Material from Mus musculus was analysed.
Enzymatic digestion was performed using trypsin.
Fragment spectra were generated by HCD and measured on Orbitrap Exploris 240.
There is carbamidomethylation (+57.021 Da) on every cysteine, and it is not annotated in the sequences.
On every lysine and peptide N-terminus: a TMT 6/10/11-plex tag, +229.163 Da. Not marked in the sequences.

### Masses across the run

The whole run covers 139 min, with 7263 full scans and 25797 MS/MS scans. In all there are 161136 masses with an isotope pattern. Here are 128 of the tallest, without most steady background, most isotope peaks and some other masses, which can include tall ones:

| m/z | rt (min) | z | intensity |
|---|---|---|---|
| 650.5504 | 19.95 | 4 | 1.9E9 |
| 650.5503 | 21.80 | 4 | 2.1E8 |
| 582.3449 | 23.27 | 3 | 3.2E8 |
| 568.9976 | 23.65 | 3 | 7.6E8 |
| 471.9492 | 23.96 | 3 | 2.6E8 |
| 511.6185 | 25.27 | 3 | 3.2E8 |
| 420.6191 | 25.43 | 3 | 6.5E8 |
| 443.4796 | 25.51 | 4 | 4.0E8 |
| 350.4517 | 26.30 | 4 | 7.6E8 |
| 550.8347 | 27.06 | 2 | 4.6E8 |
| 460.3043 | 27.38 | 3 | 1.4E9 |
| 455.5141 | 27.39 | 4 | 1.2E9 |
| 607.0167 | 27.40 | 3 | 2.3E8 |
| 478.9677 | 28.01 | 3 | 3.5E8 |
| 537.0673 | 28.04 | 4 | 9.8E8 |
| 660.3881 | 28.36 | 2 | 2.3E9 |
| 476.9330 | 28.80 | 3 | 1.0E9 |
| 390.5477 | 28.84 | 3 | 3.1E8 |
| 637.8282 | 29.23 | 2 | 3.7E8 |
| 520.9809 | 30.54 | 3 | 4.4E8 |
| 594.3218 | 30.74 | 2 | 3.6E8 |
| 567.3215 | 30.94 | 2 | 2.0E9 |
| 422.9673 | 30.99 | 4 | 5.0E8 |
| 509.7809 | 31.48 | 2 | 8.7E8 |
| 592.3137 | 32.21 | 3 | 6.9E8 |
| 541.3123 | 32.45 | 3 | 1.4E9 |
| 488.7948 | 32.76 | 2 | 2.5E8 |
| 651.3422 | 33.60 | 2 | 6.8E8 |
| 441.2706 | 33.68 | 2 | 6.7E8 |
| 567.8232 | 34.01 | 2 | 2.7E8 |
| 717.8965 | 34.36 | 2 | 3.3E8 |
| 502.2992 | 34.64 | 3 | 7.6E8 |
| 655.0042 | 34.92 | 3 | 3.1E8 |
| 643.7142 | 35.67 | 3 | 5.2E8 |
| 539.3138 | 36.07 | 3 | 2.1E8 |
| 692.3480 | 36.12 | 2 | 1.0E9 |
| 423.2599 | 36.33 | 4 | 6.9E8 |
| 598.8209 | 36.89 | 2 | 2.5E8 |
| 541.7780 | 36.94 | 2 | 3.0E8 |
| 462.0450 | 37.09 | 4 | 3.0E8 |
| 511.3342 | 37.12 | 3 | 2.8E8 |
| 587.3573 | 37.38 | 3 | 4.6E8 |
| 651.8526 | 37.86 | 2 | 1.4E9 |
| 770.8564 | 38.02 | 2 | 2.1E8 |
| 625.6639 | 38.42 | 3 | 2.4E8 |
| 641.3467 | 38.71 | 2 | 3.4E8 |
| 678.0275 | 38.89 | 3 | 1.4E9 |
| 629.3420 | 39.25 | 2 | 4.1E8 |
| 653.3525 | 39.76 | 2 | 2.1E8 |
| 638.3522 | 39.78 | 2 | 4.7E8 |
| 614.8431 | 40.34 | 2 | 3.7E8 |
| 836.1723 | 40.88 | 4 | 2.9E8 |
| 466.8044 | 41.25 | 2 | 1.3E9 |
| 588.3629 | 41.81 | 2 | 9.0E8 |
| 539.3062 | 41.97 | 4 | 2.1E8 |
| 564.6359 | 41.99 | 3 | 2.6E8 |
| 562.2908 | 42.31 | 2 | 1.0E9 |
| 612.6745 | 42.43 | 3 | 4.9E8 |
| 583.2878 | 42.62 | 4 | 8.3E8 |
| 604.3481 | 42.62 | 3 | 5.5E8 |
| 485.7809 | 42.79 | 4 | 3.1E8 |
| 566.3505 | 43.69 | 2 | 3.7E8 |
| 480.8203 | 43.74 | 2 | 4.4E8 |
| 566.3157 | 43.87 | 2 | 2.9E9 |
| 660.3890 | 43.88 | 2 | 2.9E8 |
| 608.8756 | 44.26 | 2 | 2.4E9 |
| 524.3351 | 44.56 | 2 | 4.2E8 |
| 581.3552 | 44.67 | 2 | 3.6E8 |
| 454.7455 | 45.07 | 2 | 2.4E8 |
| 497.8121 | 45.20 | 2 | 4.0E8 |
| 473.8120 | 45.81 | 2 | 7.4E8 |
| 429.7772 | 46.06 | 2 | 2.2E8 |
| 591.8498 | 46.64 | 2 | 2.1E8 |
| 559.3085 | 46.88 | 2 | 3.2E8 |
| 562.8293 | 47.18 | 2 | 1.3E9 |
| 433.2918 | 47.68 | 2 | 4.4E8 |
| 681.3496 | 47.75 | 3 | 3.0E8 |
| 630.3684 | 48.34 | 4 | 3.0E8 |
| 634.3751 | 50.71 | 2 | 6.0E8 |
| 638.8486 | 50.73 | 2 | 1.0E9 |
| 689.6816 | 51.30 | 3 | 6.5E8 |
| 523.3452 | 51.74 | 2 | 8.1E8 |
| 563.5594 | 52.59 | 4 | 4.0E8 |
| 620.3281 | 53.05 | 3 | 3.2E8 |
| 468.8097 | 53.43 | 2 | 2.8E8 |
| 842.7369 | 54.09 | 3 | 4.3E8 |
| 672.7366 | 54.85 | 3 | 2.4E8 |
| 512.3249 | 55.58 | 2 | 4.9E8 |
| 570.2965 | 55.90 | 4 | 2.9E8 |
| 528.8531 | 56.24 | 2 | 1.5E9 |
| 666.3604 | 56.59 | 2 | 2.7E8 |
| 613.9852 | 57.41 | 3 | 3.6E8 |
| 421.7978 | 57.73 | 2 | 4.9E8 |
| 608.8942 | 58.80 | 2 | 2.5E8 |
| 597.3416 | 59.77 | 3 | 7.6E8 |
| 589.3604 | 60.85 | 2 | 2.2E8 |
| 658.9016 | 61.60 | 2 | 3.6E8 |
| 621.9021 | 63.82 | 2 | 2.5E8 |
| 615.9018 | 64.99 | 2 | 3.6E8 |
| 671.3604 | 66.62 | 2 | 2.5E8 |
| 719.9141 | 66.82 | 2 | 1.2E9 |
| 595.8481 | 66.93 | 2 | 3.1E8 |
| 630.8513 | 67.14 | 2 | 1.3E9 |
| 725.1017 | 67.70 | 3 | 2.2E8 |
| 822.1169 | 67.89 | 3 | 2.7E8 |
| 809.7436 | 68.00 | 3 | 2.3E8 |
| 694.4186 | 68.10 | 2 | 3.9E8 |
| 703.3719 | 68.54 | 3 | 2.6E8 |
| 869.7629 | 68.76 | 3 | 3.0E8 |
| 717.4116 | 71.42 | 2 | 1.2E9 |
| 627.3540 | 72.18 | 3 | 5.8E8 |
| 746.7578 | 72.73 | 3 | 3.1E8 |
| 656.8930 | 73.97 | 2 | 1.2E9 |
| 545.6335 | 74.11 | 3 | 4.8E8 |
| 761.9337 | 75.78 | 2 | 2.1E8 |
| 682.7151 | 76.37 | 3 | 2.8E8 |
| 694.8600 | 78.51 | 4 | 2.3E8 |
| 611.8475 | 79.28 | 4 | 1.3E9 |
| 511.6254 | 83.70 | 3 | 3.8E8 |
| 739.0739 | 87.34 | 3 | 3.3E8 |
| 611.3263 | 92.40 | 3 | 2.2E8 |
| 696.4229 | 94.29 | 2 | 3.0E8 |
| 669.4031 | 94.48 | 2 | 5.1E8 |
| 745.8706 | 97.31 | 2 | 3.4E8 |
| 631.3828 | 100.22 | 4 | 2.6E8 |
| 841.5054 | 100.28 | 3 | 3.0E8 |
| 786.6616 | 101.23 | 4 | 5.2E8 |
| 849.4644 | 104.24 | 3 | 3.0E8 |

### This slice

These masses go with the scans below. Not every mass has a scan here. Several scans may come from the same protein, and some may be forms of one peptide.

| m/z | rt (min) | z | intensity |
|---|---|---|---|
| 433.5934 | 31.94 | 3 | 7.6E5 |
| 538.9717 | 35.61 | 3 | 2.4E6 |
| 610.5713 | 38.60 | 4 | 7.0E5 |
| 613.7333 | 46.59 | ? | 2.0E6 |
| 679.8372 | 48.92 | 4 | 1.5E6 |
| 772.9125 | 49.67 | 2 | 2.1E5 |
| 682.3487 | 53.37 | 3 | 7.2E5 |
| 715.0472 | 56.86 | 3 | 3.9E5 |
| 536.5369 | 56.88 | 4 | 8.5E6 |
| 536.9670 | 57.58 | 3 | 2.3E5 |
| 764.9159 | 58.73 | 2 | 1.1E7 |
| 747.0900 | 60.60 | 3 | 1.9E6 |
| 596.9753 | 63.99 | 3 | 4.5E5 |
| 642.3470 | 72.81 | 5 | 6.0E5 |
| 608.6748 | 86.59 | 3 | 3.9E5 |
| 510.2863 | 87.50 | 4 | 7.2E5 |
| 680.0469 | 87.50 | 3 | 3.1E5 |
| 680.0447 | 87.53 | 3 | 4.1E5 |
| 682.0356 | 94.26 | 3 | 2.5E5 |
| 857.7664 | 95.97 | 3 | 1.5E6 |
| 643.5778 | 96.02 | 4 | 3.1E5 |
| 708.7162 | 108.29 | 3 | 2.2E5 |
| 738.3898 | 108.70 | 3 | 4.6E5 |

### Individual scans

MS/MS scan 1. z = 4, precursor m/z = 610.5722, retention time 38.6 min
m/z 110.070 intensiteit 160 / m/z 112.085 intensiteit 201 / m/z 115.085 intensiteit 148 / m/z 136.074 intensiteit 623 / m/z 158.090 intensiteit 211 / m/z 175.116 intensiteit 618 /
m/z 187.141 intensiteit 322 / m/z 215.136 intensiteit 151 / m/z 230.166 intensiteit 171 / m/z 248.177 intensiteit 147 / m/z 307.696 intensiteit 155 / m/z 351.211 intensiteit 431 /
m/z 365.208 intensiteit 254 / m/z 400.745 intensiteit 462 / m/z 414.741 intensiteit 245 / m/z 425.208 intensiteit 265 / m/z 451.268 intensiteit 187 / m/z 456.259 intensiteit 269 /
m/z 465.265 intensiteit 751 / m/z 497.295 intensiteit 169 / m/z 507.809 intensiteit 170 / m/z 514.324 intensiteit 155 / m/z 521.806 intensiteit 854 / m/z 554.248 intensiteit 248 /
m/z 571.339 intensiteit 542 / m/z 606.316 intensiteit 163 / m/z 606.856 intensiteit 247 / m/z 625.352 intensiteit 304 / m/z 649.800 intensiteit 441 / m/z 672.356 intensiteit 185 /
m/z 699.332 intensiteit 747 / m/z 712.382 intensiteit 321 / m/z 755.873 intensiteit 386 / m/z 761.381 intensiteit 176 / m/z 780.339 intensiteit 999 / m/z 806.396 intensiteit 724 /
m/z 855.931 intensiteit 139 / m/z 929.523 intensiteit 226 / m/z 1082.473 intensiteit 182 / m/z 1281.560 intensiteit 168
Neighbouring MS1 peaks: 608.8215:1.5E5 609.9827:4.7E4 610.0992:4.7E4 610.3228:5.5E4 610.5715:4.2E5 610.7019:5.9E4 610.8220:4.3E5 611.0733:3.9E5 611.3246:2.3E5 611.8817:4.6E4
Peptide: RAGQSVTIVAQYRPEEYSR (near certain)
Fragment annotation: [(112.085, "imm R-NH3"), (136.074, "imm Y"), (158.090, "y1-NH3"), (175.116, "y1"), (187.141, "int. TI-CO"), (215.136, "int. TI"), (230.166, "cleaved tag"), (365.208, "b5 2+"), (414.741, "b6 2+"), (425.208, "y3"), (456.259, "b7-H2O 2+"), (465.265, "b7 2+"), (497.295, "b3-NH3"), (514.324, "b3"), (521.806, "b8 2+"), (554.248, "y4"), (571.339, "b9 2+"), (606.316, "precursor-NH3 4+"), (606.856, "b10 2+"), (625.352, "b4-NH3"), (649.800, "y10 2+"), (672.356, "b16 3+"), (699.332, "y11 2+"), (712.382, "b5-NH3"), (755.873, "y12 2+"), (780.339, "y6"), (806.396, "y13 2+"), (855.931, "y14 2+"), (929.523, "b7"), (1082.473, "y8-NH3"), (1281.560, "y10-NH3")]

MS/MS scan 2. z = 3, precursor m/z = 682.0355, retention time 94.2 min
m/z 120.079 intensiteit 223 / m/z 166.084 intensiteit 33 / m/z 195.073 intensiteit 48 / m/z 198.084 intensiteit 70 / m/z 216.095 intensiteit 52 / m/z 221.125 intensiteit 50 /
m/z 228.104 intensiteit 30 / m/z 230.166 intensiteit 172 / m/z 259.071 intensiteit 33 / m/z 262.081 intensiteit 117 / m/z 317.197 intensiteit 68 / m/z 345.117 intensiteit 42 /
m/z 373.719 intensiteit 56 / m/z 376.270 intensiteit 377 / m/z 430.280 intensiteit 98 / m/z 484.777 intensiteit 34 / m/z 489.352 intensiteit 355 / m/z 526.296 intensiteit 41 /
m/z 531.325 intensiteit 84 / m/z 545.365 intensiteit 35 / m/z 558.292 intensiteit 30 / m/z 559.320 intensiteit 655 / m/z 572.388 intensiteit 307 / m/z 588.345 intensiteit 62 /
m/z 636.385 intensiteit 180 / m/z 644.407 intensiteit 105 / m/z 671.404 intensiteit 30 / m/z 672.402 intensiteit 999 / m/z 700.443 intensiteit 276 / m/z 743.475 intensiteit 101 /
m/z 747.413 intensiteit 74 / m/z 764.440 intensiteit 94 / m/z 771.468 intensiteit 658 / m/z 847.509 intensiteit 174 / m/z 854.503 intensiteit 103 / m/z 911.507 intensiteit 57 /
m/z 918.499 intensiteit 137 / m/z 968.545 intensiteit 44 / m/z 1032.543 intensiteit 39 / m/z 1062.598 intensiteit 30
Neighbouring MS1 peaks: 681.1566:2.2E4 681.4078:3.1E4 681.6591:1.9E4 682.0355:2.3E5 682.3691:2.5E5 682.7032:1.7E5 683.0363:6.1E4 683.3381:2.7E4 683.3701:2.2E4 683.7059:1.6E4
Peptide: SLELVM[Oxidation]NTFQM[Oxidation]LK (near certain)
Fragment annotation: [(120.079, "imm F"), (198.084, "int. NT-H2O"), (216.095, "int. NT"), (230.166, "cleaved tag"), (262.081, "int. M[Oxidation]N"), (317.197, "b1"), (376.270, "y1"), (430.280, "b2"), (489.352, "y2"), (531.325, "a3"), (559.320, "b3"), (572.388, "y3-CH4SO"), (636.385, "y3"), (644.407, "a4"), (672.402, "b4"), (700.443, "y4-CH4SO"), (743.475, "a5"), (747.413, "y4-NH3"), (764.440, "y4"), (771.468, "b5"), (847.509, "y5-CH4SO"), (854.503, "b6-CH4SO"), (911.507, "y5"), (918.499, "b6"), (968.545, "b7-CH4SO"), (1032.543, "b7"), (1062.598, "y7-CH4SO")]

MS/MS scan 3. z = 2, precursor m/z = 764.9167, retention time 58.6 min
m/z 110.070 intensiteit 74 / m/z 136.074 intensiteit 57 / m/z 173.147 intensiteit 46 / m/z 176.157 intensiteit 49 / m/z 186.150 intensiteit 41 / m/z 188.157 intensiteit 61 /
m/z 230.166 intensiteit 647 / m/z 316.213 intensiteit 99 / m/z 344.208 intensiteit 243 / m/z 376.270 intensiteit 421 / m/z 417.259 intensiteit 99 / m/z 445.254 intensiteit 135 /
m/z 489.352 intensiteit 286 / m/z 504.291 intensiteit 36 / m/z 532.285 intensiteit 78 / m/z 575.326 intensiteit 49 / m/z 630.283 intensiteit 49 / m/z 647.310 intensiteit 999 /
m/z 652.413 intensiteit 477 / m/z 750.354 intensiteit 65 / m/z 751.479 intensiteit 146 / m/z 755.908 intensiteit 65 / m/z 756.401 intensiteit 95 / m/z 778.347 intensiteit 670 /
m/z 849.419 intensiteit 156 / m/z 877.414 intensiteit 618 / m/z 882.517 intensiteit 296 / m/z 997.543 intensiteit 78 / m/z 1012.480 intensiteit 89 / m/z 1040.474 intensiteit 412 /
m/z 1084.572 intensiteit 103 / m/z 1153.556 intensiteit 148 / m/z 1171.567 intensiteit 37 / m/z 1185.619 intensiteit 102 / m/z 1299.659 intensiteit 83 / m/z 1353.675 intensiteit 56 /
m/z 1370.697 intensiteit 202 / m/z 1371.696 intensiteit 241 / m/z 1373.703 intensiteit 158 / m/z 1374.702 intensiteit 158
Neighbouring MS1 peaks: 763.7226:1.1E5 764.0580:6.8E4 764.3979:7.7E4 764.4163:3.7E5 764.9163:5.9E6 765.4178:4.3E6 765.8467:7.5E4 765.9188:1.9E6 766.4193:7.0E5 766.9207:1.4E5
Peptide: NTSDMVYLK (near certain)
Fragment annotation: [(136.074, "imm Y"), (230.166, "cleaved tag"), (316.213, "a1"), (344.208, "b1"), (376.270, "y1"), (417.259, "a2"), (445.254, "b2"), (489.352, "y2"), (504.291, "a3"), (532.285, "b3"), (630.283, "b4-NH3"), (647.310, "b4"), (652.413, "y3"), (750.354, "a5"), (751.479, "y4"), (755.908, "precursor-H2O 2+"), (756.401, "precursor-NH3 2+"), (778.347, "b5"), (849.419, "a6"), (877.414, "b6"), (882.517, "y5"), (997.543, "y6"), (1012.480, "a7"), (1040.474, "b7"), (1084.572, "y7"), (1153.556, "b8"), (1185.619, "y8")]

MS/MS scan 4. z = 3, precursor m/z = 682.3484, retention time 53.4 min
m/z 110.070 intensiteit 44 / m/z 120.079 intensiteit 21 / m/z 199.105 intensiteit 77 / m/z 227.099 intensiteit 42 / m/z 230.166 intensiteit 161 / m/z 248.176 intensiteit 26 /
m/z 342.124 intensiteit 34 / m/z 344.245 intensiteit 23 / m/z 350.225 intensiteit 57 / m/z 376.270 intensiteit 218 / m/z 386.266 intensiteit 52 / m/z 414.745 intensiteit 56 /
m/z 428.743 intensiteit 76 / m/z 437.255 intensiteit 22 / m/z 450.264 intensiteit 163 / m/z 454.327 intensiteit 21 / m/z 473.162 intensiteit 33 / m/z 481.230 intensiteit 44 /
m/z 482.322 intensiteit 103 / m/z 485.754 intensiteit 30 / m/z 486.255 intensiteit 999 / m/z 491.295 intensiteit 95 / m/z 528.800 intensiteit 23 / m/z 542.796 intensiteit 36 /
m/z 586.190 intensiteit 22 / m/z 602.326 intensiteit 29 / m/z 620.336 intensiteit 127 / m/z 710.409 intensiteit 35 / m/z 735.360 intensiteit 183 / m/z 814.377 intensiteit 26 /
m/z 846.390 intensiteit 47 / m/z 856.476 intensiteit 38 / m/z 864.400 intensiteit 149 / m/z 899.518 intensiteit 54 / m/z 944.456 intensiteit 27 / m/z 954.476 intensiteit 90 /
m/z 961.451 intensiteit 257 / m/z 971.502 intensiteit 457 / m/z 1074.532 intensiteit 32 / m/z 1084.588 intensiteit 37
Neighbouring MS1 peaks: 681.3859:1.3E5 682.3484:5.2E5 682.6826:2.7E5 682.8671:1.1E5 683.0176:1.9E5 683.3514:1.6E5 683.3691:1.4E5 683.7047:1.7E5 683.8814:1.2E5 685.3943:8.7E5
Peptide: RIPMEDIPEDEDK (near certain)
Fragment annotation: [(199.105, "int. PE-CO"), (227.099, "int. PE"), (230.166, "cleaved tag"), (342.124, "int. PED"), (376.270, "y1"), (386.266, "b1"), (428.743, "b5 2+"), (473.162, "int. PMED"), (481.230, "y6 2+"), (482.322, "b2-NH3"), (486.255, "b6 2+"), (491.295, "y2"), (542.796, "b7 2+"), (586.190, "int. PEDED"), (602.326, "y3-H2O"), (620.336, "y3"), (710.409, "b4-NH3"), (735.360, "y4"), (846.390, "y5-H2O"), (856.476, "b5"), (864.400, "y5"), (954.476, "b6-NH3"), (961.451, "y6"), (971.502, "b6"), (1074.532, "y7"), (1084.588, "b7")]

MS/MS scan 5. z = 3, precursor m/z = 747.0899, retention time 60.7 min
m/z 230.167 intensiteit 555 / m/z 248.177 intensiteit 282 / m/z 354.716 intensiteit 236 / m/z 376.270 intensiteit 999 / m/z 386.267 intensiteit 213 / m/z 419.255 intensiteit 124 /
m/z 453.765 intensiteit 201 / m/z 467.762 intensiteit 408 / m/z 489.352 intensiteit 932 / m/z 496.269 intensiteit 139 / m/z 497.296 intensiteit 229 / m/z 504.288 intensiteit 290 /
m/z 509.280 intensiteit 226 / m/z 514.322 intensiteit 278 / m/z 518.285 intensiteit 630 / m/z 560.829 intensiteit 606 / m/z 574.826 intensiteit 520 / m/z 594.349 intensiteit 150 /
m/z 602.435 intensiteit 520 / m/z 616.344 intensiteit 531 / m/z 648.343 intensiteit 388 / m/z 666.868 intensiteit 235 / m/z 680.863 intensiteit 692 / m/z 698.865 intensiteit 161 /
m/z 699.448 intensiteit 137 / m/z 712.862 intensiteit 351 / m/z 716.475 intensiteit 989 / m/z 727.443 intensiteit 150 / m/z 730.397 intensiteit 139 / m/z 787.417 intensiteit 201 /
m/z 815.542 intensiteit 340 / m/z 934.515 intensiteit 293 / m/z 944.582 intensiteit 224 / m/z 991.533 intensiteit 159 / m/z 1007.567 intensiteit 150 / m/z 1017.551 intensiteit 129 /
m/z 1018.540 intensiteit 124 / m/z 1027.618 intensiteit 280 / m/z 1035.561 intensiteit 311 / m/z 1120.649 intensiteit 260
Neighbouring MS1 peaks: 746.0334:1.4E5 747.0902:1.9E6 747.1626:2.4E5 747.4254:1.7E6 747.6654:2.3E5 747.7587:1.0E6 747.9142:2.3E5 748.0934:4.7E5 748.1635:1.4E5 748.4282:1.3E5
Peptide: RQPPPETIM[Oxidation]EVNLLK (near certain)
Fragment annotation: [(230.167, "cleaved tag"), (354.716, "b4 2+"), (376.270, "y1"), (386.267, "b1"), (467.762, "b6 2+"), (489.352, "y2"), (497.296, "b2-NH3"), (509.280, "b7-H2O 2+"), (514.322, "b2"), (518.285, "b7 2+"), (574.826, "b8 2+"), (594.349, "b3-NH3"), (602.435, "y3"), (648.343, "b9 2+"), (699.448, "y4-NH3"), (712.862, "b10 2+"), (716.475, "y4"), (815.542, "y5"), (934.515, "b6"), (944.582, "y6"), (1007.567, "a7"), (1017.551, "b7-H2O"), (1018.540, "b7-NH3"), (1027.618, "y7-CH4SO"), (1035.561, "b7")]

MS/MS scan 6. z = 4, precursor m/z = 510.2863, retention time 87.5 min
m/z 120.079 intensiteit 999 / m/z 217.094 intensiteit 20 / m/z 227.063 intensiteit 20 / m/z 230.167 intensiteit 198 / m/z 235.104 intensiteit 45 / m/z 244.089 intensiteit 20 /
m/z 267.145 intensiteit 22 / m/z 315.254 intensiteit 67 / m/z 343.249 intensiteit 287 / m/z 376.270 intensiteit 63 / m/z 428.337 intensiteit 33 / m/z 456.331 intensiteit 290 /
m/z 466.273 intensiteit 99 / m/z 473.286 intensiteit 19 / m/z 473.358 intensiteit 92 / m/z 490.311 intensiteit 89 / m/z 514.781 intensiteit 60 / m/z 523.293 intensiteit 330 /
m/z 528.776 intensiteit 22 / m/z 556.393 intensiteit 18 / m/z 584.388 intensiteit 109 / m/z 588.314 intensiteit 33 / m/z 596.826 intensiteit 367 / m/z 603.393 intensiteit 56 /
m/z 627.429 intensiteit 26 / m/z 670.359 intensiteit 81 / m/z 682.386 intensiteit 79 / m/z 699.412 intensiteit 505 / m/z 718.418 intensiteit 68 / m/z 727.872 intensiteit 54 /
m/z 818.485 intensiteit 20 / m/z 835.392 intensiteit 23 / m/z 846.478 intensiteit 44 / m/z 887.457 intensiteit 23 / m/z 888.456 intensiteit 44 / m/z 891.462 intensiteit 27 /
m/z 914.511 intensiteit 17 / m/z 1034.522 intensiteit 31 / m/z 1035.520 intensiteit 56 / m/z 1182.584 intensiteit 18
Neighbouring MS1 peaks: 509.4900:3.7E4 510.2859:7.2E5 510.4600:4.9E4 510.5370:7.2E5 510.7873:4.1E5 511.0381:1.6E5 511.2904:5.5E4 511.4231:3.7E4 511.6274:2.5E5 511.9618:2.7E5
Peptide: LLQDFFNGRDLNK (near certain)
Fragment annotation: [(120.079, "imm F"), (230.167, "cleaved tag"), (244.089, "int. QD"), (315.254, "a1"), (343.249, "b1"), (376.270, "y1"), (428.337, "a2"), (456.331, "b2"), (466.273, "y6 2+"), (473.286, "y2-NH3"), (490.311, "y2"), (514.781, "y7-NH3 2+"), (523.293, "y7 2+"), (556.393, "a3"), (584.388, "b3"), (588.314, "y8-NH3 2+"), (596.826, "y8 2+"), (603.393, "y3"), (670.359, "y9 2+"), (682.386, "b4-NH3"), (699.412, "b4"), (718.418, "y4"), (727.872, "y10 2+"), (818.485, "a5"), (846.478, "b5"), (914.511, "y6-NH3")]

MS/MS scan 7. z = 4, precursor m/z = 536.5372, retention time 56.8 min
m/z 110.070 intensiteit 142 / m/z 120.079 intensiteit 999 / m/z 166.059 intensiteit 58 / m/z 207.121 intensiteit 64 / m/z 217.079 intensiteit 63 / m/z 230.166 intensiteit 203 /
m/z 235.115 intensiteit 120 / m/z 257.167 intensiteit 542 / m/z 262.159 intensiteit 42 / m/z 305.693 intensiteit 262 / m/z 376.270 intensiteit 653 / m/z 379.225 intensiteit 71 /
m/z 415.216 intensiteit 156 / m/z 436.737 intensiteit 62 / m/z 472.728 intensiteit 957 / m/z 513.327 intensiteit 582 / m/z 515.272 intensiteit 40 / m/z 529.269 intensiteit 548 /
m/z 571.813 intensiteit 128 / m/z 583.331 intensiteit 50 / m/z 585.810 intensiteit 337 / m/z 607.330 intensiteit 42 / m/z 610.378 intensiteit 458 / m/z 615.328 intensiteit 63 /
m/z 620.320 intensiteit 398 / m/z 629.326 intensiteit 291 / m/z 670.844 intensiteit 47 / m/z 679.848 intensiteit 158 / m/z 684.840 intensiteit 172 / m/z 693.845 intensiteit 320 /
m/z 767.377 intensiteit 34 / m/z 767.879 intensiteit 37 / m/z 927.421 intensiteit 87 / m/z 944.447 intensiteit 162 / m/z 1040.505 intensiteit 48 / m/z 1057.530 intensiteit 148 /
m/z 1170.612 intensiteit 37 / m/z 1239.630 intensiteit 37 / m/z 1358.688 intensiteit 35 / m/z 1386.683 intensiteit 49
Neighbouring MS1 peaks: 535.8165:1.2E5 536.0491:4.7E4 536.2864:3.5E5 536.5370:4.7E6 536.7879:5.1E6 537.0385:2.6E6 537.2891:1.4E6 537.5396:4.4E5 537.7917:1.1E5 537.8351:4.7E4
Peptide: DRVNDDLISEFPHK (near certain)
Fragment annotation: [(110.070, "imm H"), (120.079, "imm F"), (207.121, "int. PH-CO"), (217.079, "int. SE"), (230.166, "cleaved tag"), (235.115, "int. PH"), (257.167, "y2 2+"), (305.693, "y3 2+"), (376.270, "y1"), (379.225, "y4 2+"), (415.216, "b5 2+"), (472.728, "b6 2+"), (513.327, "y2"), (529.269, "b7 2+"), (583.331, "b3-NH3"), (585.810, "b8 2+"), (610.378, "y3"), (620.320, "b9-H2O 2+"), (629.326, "b9 2+"), (684.840, "b10-H2O 2+"), (693.845, "b10 2+"), (767.377, "b11 2+"), (767.879, "b11 2+ isotope"), (927.421, "b6-NH3"), (944.447, "b6"), (1040.505, "b7-NH3"), (1057.530, "b7"), (1170.612, "b8"), (1239.630, "b9-H2O"), (1358.688, "a10"), (1386.683, "b10")]

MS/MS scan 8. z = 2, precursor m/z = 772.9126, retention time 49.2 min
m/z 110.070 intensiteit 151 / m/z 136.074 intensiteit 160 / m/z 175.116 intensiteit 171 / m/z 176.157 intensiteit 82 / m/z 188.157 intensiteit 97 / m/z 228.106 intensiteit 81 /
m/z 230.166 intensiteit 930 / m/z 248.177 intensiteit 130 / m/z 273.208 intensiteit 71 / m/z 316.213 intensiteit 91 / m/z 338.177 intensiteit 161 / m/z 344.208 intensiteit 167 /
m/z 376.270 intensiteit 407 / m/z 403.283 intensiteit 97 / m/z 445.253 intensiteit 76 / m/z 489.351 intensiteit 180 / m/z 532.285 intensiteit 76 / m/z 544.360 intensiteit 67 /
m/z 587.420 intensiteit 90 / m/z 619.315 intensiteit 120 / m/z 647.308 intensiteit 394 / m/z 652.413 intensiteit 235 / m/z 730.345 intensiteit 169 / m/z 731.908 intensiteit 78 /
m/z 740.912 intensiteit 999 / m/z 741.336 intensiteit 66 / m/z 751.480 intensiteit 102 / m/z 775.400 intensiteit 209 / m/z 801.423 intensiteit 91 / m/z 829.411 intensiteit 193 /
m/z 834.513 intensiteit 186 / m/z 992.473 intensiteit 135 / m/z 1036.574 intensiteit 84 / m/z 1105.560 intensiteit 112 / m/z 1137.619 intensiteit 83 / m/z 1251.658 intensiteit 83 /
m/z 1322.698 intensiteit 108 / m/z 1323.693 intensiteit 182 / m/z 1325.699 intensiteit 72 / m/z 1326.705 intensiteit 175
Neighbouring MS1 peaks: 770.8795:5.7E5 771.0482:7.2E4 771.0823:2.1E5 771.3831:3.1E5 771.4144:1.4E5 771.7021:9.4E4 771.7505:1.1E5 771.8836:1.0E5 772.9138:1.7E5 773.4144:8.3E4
Compared with scan 3, the neutral mass is about 15.99 Da heavier. Shared peaks include scan 3's b1, b2, b3, b4, y1, y2, y3 and y4.
Peptide: NTSDM[Oxidation]VYLK (near certain)
Fragment annotation: [(136.074, "imm Y"), (230.166, "cleaved tag"), (316.213, "a1"), (344.208, "b1"), (376.270, "y1"), (445.253, "b2"), (489.351, "y2"), (532.285, "b3"), (619.315, "a4"), (647.308, "b4"), (652.413, "y3"), (730.345, "b5-CH4SO"), (740.912, "precursor-CH4SO 2+"), (751.480, "y4"), (829.411, "b6-CH4SO"), (834.513, "y5-CH4SO"), (992.473, "b7-CH4SO"), (1036.574, "y7-CH4SO"), (1105.560, "b8-CH4SO"), (1137.619, "y8-CH4SO")]

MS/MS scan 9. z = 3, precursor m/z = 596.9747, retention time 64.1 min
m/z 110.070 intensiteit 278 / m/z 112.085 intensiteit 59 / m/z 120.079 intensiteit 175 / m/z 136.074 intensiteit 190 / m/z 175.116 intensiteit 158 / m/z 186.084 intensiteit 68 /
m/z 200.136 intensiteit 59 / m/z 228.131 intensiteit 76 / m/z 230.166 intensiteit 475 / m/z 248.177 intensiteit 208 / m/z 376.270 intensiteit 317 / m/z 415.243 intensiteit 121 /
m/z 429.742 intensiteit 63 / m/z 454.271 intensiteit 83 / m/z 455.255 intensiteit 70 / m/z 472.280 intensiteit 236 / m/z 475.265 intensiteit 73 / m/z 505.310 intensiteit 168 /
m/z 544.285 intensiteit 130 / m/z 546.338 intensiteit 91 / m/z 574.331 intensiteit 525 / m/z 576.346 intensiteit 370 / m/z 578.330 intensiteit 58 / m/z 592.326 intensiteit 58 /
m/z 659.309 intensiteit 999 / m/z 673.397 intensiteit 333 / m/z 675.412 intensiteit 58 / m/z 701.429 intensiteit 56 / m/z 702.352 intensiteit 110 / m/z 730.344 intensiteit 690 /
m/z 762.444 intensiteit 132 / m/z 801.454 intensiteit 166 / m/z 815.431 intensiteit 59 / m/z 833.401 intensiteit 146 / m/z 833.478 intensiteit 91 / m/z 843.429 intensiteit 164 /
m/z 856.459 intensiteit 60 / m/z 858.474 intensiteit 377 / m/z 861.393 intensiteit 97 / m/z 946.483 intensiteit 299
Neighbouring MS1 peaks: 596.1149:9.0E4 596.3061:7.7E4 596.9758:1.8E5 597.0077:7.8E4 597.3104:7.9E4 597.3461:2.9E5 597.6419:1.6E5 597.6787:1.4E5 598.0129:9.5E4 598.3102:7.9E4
Peptide: GQEDAILS[Dehydrated]YEPVTR (likely); alternatively GQEDAILSYE[Dehydrated]PVTR (long shot)
The doubt is over which residue is modified.
Fragment annotation, assuming the first: [(112.085, "imm R-NH3"), (136.074, "imm Y"), (175.116, "y1"), (228.131, "y4-NH3 2+"), (230.166, "cleaved tag"), (415.243, "b2"), (454.271, "y4-H2O"), (455.255, "y4-NH3"), (472.280, "y4"), (544.285, "b3"), (659.309, "b4"), (702.352, "a5"), (730.344, "b5"), (815.431, "a6"), (833.401, "y7"), (843.429, "b6"), (946.483, "y8")]

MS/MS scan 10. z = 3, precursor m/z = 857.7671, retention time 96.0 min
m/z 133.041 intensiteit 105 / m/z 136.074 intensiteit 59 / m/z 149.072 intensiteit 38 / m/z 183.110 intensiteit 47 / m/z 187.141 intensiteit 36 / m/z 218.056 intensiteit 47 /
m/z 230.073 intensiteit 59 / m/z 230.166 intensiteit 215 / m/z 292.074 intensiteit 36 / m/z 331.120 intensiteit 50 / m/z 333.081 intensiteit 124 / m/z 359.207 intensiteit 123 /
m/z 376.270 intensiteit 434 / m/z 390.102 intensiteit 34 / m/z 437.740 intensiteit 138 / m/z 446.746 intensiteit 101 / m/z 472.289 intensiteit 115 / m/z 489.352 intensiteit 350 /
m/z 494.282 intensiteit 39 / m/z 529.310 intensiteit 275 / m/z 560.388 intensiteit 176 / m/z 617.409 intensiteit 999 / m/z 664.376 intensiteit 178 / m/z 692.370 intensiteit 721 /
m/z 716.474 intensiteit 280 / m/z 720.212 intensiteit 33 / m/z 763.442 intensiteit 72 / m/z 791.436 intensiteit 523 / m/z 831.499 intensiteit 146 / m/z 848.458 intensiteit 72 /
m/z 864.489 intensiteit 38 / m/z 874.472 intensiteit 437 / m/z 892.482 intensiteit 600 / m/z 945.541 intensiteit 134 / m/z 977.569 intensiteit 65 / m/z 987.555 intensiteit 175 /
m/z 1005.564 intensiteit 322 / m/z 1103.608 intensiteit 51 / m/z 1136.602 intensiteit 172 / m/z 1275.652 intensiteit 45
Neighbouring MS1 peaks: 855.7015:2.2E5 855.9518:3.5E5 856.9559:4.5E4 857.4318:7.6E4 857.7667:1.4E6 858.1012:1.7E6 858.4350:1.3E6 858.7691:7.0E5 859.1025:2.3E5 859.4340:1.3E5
Peptide: ELGYVTLMCGDGTNDVGALK (near certain)
Fragment annotation: [(133.041, "imm C(cam)"), (136.074, "imm Y"), (218.056, "int. CG"), (230.073, "int. ND"), (230.166, "cleaved tag"), (292.074, "int. MC"), (331.120, "int. TND"), (333.081, "int. CGD"), (359.207, "b1"), (376.270, "y1"), (390.102, "int. CGDG"), (472.289, "b2"), (489.352, "y2"), (529.310, "b3"), (560.388, "y3"), (617.409, "y4"), (664.376, "a4"), (692.370, "b4"), (716.474, "y5"), (763.442, "a5"), (791.436, "b5"), (831.499, "y6"), (864.489, "a6"), (874.472, "b6-H2O"), (892.482, "b6"), (945.541, "y7"), (977.569, "a7"), (987.555, "b7-H2O"), (1005.564, "b7"), (1103.608, "y9"), (1136.602, "b8"), (1275.652, "y11")]

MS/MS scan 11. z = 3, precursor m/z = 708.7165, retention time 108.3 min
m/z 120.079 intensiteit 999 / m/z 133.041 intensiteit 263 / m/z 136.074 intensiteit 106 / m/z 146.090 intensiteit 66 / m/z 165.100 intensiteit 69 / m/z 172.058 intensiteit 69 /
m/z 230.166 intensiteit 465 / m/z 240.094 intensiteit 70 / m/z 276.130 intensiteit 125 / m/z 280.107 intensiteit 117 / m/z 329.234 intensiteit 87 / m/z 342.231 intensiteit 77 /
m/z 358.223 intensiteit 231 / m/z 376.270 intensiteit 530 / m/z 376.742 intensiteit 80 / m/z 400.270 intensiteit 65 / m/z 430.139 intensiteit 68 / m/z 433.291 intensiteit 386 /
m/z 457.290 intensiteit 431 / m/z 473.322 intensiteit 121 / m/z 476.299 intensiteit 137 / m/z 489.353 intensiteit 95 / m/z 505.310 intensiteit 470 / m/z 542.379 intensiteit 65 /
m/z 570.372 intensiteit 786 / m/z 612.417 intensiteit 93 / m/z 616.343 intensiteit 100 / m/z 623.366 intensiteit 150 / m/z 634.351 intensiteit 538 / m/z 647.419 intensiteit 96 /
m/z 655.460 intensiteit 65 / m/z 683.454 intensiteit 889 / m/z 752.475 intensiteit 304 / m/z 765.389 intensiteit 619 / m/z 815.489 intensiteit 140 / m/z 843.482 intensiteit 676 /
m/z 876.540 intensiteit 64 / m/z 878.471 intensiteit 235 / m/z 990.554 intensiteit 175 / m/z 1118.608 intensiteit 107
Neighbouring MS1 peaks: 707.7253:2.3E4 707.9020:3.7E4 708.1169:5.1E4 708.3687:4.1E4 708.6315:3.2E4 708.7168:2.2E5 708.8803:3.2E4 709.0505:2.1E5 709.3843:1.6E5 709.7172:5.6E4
Peptide: QVLLCFQQLMEEK (near certain)
Fragment annotation: [(120.079, "imm F"), (133.041, "imm C(cam)"), (230.166, "cleaved tag"), (276.130, "int. FQ"), (358.223, "b1"), (376.270, "y1"), (457.290, "b2"), (505.310, "y2"), (542.379, "a3"), (570.372, "b3"), (616.343, "y3-H2O"), (634.351, "y3"), (655.460, "a4"), (683.454, "b4"), (765.389, "y4"), (815.489, "a5"), (843.482, "b5"), (878.471, "y5"), (990.554, "b6"), (1118.608, "b7")]

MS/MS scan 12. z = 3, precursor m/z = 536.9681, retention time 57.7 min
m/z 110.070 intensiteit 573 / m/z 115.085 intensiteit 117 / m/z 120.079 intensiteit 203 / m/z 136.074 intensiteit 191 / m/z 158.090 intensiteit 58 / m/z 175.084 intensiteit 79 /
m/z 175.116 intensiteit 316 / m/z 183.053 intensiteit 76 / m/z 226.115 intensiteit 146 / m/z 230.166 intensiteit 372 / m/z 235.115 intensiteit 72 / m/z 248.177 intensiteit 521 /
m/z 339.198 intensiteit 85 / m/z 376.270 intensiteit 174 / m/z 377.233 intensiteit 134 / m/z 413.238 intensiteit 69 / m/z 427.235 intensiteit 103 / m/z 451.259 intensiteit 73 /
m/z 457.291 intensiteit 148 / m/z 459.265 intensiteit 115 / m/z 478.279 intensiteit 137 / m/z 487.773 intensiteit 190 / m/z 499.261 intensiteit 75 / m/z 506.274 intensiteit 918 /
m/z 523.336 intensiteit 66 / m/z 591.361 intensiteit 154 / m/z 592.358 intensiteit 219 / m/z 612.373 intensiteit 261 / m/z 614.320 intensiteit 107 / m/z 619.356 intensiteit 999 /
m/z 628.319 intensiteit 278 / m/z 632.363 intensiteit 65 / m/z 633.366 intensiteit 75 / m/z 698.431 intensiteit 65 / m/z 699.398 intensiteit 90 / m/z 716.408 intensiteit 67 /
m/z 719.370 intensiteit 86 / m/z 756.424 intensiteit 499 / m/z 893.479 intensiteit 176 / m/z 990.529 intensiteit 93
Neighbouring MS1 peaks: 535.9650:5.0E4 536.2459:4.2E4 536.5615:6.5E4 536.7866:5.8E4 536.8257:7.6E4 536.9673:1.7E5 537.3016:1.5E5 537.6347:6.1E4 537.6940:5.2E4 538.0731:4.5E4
Peptide: FELPHGSPQLVR (near certain)
Fragment annotation: [(110.070, "imm H"), (120.079, "imm F"), (158.090, "y1-NH3"), (175.116, "y1"), (226.115, "int. PQ"), (230.166, "cleaved tag"), (235.115, "int. PH"), (339.198, "int. PQL"), (377.233, "b1"), (427.235, "b5 2+"), (478.279, "a2"), (499.261, "b7 2+"), (506.274, "b2"), (591.361, "a3"), (612.373, "y5"), (619.356, "b3"), (699.398, "y6"), (716.408, "b4"), (756.424, "y7"), (893.479, "y8"), (990.529, "y9")]

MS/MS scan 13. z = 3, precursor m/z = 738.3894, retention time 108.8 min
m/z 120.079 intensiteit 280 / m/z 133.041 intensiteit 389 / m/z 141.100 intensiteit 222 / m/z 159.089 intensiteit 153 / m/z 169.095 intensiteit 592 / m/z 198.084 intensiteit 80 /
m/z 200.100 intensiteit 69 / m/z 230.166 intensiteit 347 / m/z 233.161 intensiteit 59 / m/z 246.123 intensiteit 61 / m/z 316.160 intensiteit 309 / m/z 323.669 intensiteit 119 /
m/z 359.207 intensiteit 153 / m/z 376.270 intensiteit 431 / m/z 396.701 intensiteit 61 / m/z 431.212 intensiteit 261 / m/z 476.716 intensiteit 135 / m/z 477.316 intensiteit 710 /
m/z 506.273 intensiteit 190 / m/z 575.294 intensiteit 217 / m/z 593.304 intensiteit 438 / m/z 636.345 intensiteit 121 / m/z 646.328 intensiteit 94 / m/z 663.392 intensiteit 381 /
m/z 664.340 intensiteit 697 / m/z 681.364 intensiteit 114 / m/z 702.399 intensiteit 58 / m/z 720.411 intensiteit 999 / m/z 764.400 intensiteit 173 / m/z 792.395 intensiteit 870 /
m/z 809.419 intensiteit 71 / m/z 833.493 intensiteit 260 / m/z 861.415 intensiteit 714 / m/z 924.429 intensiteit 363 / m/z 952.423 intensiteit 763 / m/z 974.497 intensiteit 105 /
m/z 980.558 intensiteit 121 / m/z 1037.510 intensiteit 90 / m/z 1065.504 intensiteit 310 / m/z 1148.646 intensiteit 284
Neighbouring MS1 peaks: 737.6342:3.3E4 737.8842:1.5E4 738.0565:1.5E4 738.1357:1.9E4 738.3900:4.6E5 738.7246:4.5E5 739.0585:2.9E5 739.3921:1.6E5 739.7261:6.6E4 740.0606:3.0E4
Peptide: EFSAQCIPAFLGWTK (near certain)
Fragment annotation: [(120.079, "imm F"), (133.041, "imm C(cam)"), (141.100, "int. PA-CO"), (159.089, "imm W"), (169.095, "int. PA"), (200.100, "int. AQ"), (230.166, "cleaved tag"), (316.160, "int. PAF"), (359.207, "b1"), (376.270, "y1"), (477.316, "y2"), (506.273, "b2"), (575.294, "b3-H2O"), (593.304, "b3"), (636.345, "a4"), (646.328, "b4-H2O"), (663.392, "y3"), (664.340, "b4"), (702.399, "y4-H2O"), (720.411, "y4"), (764.400, "a5"), (792.395, "b5"), (833.493, "y5"), (924.429, "a6"), (952.423, "b6"), (980.558, "y6"), (1037.510, "a7"), (1065.504, "b7"), (1148.646, "y8")]

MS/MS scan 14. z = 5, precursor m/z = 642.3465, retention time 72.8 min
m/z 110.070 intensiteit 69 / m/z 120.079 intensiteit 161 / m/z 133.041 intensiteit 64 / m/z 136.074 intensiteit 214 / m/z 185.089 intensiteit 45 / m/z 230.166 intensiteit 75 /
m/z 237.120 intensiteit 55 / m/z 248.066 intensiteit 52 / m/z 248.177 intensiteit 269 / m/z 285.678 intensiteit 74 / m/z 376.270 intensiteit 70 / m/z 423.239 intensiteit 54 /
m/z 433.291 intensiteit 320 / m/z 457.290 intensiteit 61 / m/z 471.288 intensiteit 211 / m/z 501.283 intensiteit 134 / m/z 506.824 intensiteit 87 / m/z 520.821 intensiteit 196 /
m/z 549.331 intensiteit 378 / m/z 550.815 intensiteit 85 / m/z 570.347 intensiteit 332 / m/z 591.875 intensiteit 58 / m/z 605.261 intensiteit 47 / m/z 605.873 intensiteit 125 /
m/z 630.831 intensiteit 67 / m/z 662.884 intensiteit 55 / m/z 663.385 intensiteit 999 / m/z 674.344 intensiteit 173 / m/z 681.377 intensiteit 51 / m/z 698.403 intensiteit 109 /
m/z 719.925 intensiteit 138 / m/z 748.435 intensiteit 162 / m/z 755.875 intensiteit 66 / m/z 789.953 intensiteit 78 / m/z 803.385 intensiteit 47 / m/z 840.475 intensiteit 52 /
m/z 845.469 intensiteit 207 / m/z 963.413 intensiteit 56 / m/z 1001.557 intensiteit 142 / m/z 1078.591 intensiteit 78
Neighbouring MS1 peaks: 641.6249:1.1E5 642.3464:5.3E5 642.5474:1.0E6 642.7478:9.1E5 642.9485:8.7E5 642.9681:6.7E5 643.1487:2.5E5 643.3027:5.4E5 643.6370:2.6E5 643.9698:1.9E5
Peptide: AKN[Ammonia-loss]TAIGIDLGTTYSCVGVFQHGK (likely)
Fragment annotation: [(110.070, "imm H"), (120.079, "imm F"), (133.041, "imm C(cam)"), (136.074, "imm Y"), (230.166, "cleaved tag"), (248.066, "int. SC"), (285.678, "y3 2+"), (376.270, "y1"), (423.239, "y5 2+"), (433.291, "y2"), (501.283, "y7 2+"), (520.821, "b6 2+"), (549.331, "b7 2+"), (550.815, "y8 2+"), (570.347, "y3"), (605.873, "b8 2+"), (630.831, "y9 2+"), (663.385, "b9 2+"), (674.344, "y10 2+"), (681.377, "y4-NH3"), (698.403, "y4"), (719.925, "b10 2+"), (748.435, "b11 2+"), (755.875, "y11 2+"), (789.953, "b12-H2O 2+"), (840.475, "b13-H2O 2+"), (845.469, "y5"), (1001.557, "y7")]

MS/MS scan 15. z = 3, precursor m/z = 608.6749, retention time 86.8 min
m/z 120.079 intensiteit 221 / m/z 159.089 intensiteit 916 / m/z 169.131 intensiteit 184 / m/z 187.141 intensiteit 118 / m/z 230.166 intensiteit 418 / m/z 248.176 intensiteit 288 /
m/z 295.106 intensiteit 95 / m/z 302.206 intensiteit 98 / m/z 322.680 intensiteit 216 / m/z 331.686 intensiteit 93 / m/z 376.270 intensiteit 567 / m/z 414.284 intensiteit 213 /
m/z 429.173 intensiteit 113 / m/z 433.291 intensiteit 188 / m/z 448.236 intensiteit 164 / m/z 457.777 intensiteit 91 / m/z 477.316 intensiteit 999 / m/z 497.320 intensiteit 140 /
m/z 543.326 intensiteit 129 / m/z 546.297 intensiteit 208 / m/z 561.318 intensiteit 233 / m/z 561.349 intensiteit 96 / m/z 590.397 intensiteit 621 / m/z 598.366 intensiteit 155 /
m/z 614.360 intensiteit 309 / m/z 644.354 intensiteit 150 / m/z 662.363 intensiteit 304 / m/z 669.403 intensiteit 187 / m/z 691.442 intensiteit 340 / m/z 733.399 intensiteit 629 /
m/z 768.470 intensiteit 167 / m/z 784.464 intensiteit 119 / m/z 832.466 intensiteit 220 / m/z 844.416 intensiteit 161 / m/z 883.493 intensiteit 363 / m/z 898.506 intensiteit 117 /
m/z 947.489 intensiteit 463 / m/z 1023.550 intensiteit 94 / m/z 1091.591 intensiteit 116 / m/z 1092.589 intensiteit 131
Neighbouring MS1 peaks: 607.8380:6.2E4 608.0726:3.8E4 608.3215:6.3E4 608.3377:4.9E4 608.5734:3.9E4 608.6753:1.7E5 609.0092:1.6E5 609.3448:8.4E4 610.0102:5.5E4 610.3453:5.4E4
Peptide: AM[Oxidation]LTAVDWTLTK (near certain)
Fragment annotation: [(159.089, "imm W"), (230.166, "cleaved tag"), (376.270, "y1"), (448.236, "b2"), (477.316, "y2"), (497.320, "b3-CH4SO"), (561.318, "b3"), (590.397, "y3"), (598.366, "b4-CH4SO"), (644.354, "b4-H2O"), (662.363, "b4"), (669.403, "b5-CH4SO"), (691.442, "y4"), (733.399, "b5"), (768.470, "b6-CH4SO"), (832.466, "b6"), (883.493, "b7-CH4SO"), (947.489, "b7")]

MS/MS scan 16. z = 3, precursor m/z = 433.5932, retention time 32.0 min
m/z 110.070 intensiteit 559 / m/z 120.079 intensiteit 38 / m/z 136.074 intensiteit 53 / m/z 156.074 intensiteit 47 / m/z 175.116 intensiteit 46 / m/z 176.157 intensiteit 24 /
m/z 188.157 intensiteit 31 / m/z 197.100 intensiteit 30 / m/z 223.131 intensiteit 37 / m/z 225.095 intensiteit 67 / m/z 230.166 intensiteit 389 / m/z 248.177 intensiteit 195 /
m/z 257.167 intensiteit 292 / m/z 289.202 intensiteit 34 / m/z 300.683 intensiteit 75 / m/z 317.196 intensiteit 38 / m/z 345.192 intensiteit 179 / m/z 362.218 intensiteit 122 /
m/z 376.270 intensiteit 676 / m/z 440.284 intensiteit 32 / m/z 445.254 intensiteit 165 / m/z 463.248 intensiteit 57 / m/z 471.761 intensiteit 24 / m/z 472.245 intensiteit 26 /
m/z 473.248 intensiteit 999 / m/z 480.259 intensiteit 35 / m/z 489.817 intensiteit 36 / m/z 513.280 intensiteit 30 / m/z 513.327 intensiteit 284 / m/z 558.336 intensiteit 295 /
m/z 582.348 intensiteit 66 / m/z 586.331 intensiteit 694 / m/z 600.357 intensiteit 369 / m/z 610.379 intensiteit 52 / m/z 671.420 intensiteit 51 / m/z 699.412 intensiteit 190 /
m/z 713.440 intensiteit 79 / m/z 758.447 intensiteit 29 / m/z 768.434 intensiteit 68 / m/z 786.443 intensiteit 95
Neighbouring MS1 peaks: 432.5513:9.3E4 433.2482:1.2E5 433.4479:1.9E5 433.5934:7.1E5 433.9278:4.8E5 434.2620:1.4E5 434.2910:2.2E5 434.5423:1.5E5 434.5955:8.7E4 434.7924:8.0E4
Peptide: DQLLSHK (near certain)
Fragment annotation: [(110.070, "imm H"), (197.100, "int. SH-CO"), (225.095, "int. SH"), (230.166, "cleaved tag"), (257.167, "y2 2+"), (300.683, "y3 2+"), (317.196, "a1"), (345.192, "b1"), (376.270, "y1"), (445.254, "a2"), (473.248, "b2"), (513.327, "y2"), (558.336, "a3"), (582.348, "y3-H2O"), (586.331, "b3"), (600.357, "y3"), (671.420, "a4"), (699.412, "b4"), (713.440, "y4"), (758.447, "a5"), (768.434, "b5-H2O"), (786.443, "b5")]

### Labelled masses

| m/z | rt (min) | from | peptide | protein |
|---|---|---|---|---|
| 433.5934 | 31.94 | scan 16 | DQLLSHK | Ltn1 |
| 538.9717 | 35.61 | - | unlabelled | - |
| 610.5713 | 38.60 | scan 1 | RAGQSVTIVAQYRPEEYSR | Dlg3 |
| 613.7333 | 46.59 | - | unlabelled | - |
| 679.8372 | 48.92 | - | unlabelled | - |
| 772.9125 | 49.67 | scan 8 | NTSDM[Oxidation]VYLK | Dlg3 |
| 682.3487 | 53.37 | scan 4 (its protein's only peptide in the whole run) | RIPMEDIPEDEDK | Agpat4 (rests on one peptide) |
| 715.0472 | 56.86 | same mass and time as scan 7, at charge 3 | DRVNDDLISEFPHK | Dlg3 |
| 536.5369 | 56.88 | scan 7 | DRVNDDLISEFPHK | Dlg3 |
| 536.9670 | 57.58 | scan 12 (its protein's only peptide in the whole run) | FELPHGSPQLVR | Ksr1 (rests on one peptide) |
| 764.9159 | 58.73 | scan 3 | NTSDMVYLK | Dlg3 |
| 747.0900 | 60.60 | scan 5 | RQPPPETIM[Oxidation]EVNLLK | Dlg3 |
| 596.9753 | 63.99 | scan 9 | GQEDAILS[Dehydrated]YEPVTR (site uncertain) | Dlg3 |
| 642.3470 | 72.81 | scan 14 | AKN[Ammonia-loss]TAIGIDLGTTYSCVGVFQHGK (uncertain) | Hspa1a (or a close relative), if the peptide is right |
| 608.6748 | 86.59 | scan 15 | AM[Oxidation]LTAVDWTLTK | Atp13a1 |
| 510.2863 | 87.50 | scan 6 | LLQDFFNGRDLNK | Hspa1a (or a close relative) |
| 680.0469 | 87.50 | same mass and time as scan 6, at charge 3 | LLQDFFNGRDLNK | Hspa1a (or a close relative) |
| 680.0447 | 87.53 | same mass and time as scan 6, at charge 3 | LLQDFFNGRDLNK | Hspa1a (or a close relative) |
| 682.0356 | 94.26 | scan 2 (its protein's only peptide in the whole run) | SLELVM[Oxidation]NTFQM[Oxidation]LK | Adprm (rests on one peptide) |
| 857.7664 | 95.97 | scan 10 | ELGYVTLMCGDGTNDVGALK | Atp13a1 |
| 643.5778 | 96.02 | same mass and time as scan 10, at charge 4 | ELGYVTLMCGDGTNDVGALK | Atp13a1 |
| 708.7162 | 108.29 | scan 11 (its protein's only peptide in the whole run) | QVLLCFQQLMEEK | Dtymk (rests on one peptide) |
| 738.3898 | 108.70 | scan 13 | EFSAQCIPAFLGWTK | Ltn1 |

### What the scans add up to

- Scans 1, 3, 5, 7, 8 and 9: 5 peptides of Disks large homolog 3 (Dlg3, P70175). These scans cover residues 235-249, 318-326, 472-490, 640-653 and 670-683 of its 849 residues.
- Scans 10 and 15: 2 peptides of Endoplasmic reticulum transmembrane helix translocase (Atp13a1, Q9EPE9). These scans cover residues 590-601 and 851-870 of its 1200 residues.
- Scans 13 and 16: 2 peptides of E3 ubiquitin-protein ligase listerin (Ltn1, Q6A009). These scans cover residues 1140-1154 and 1357-1363 of its 1767 residues.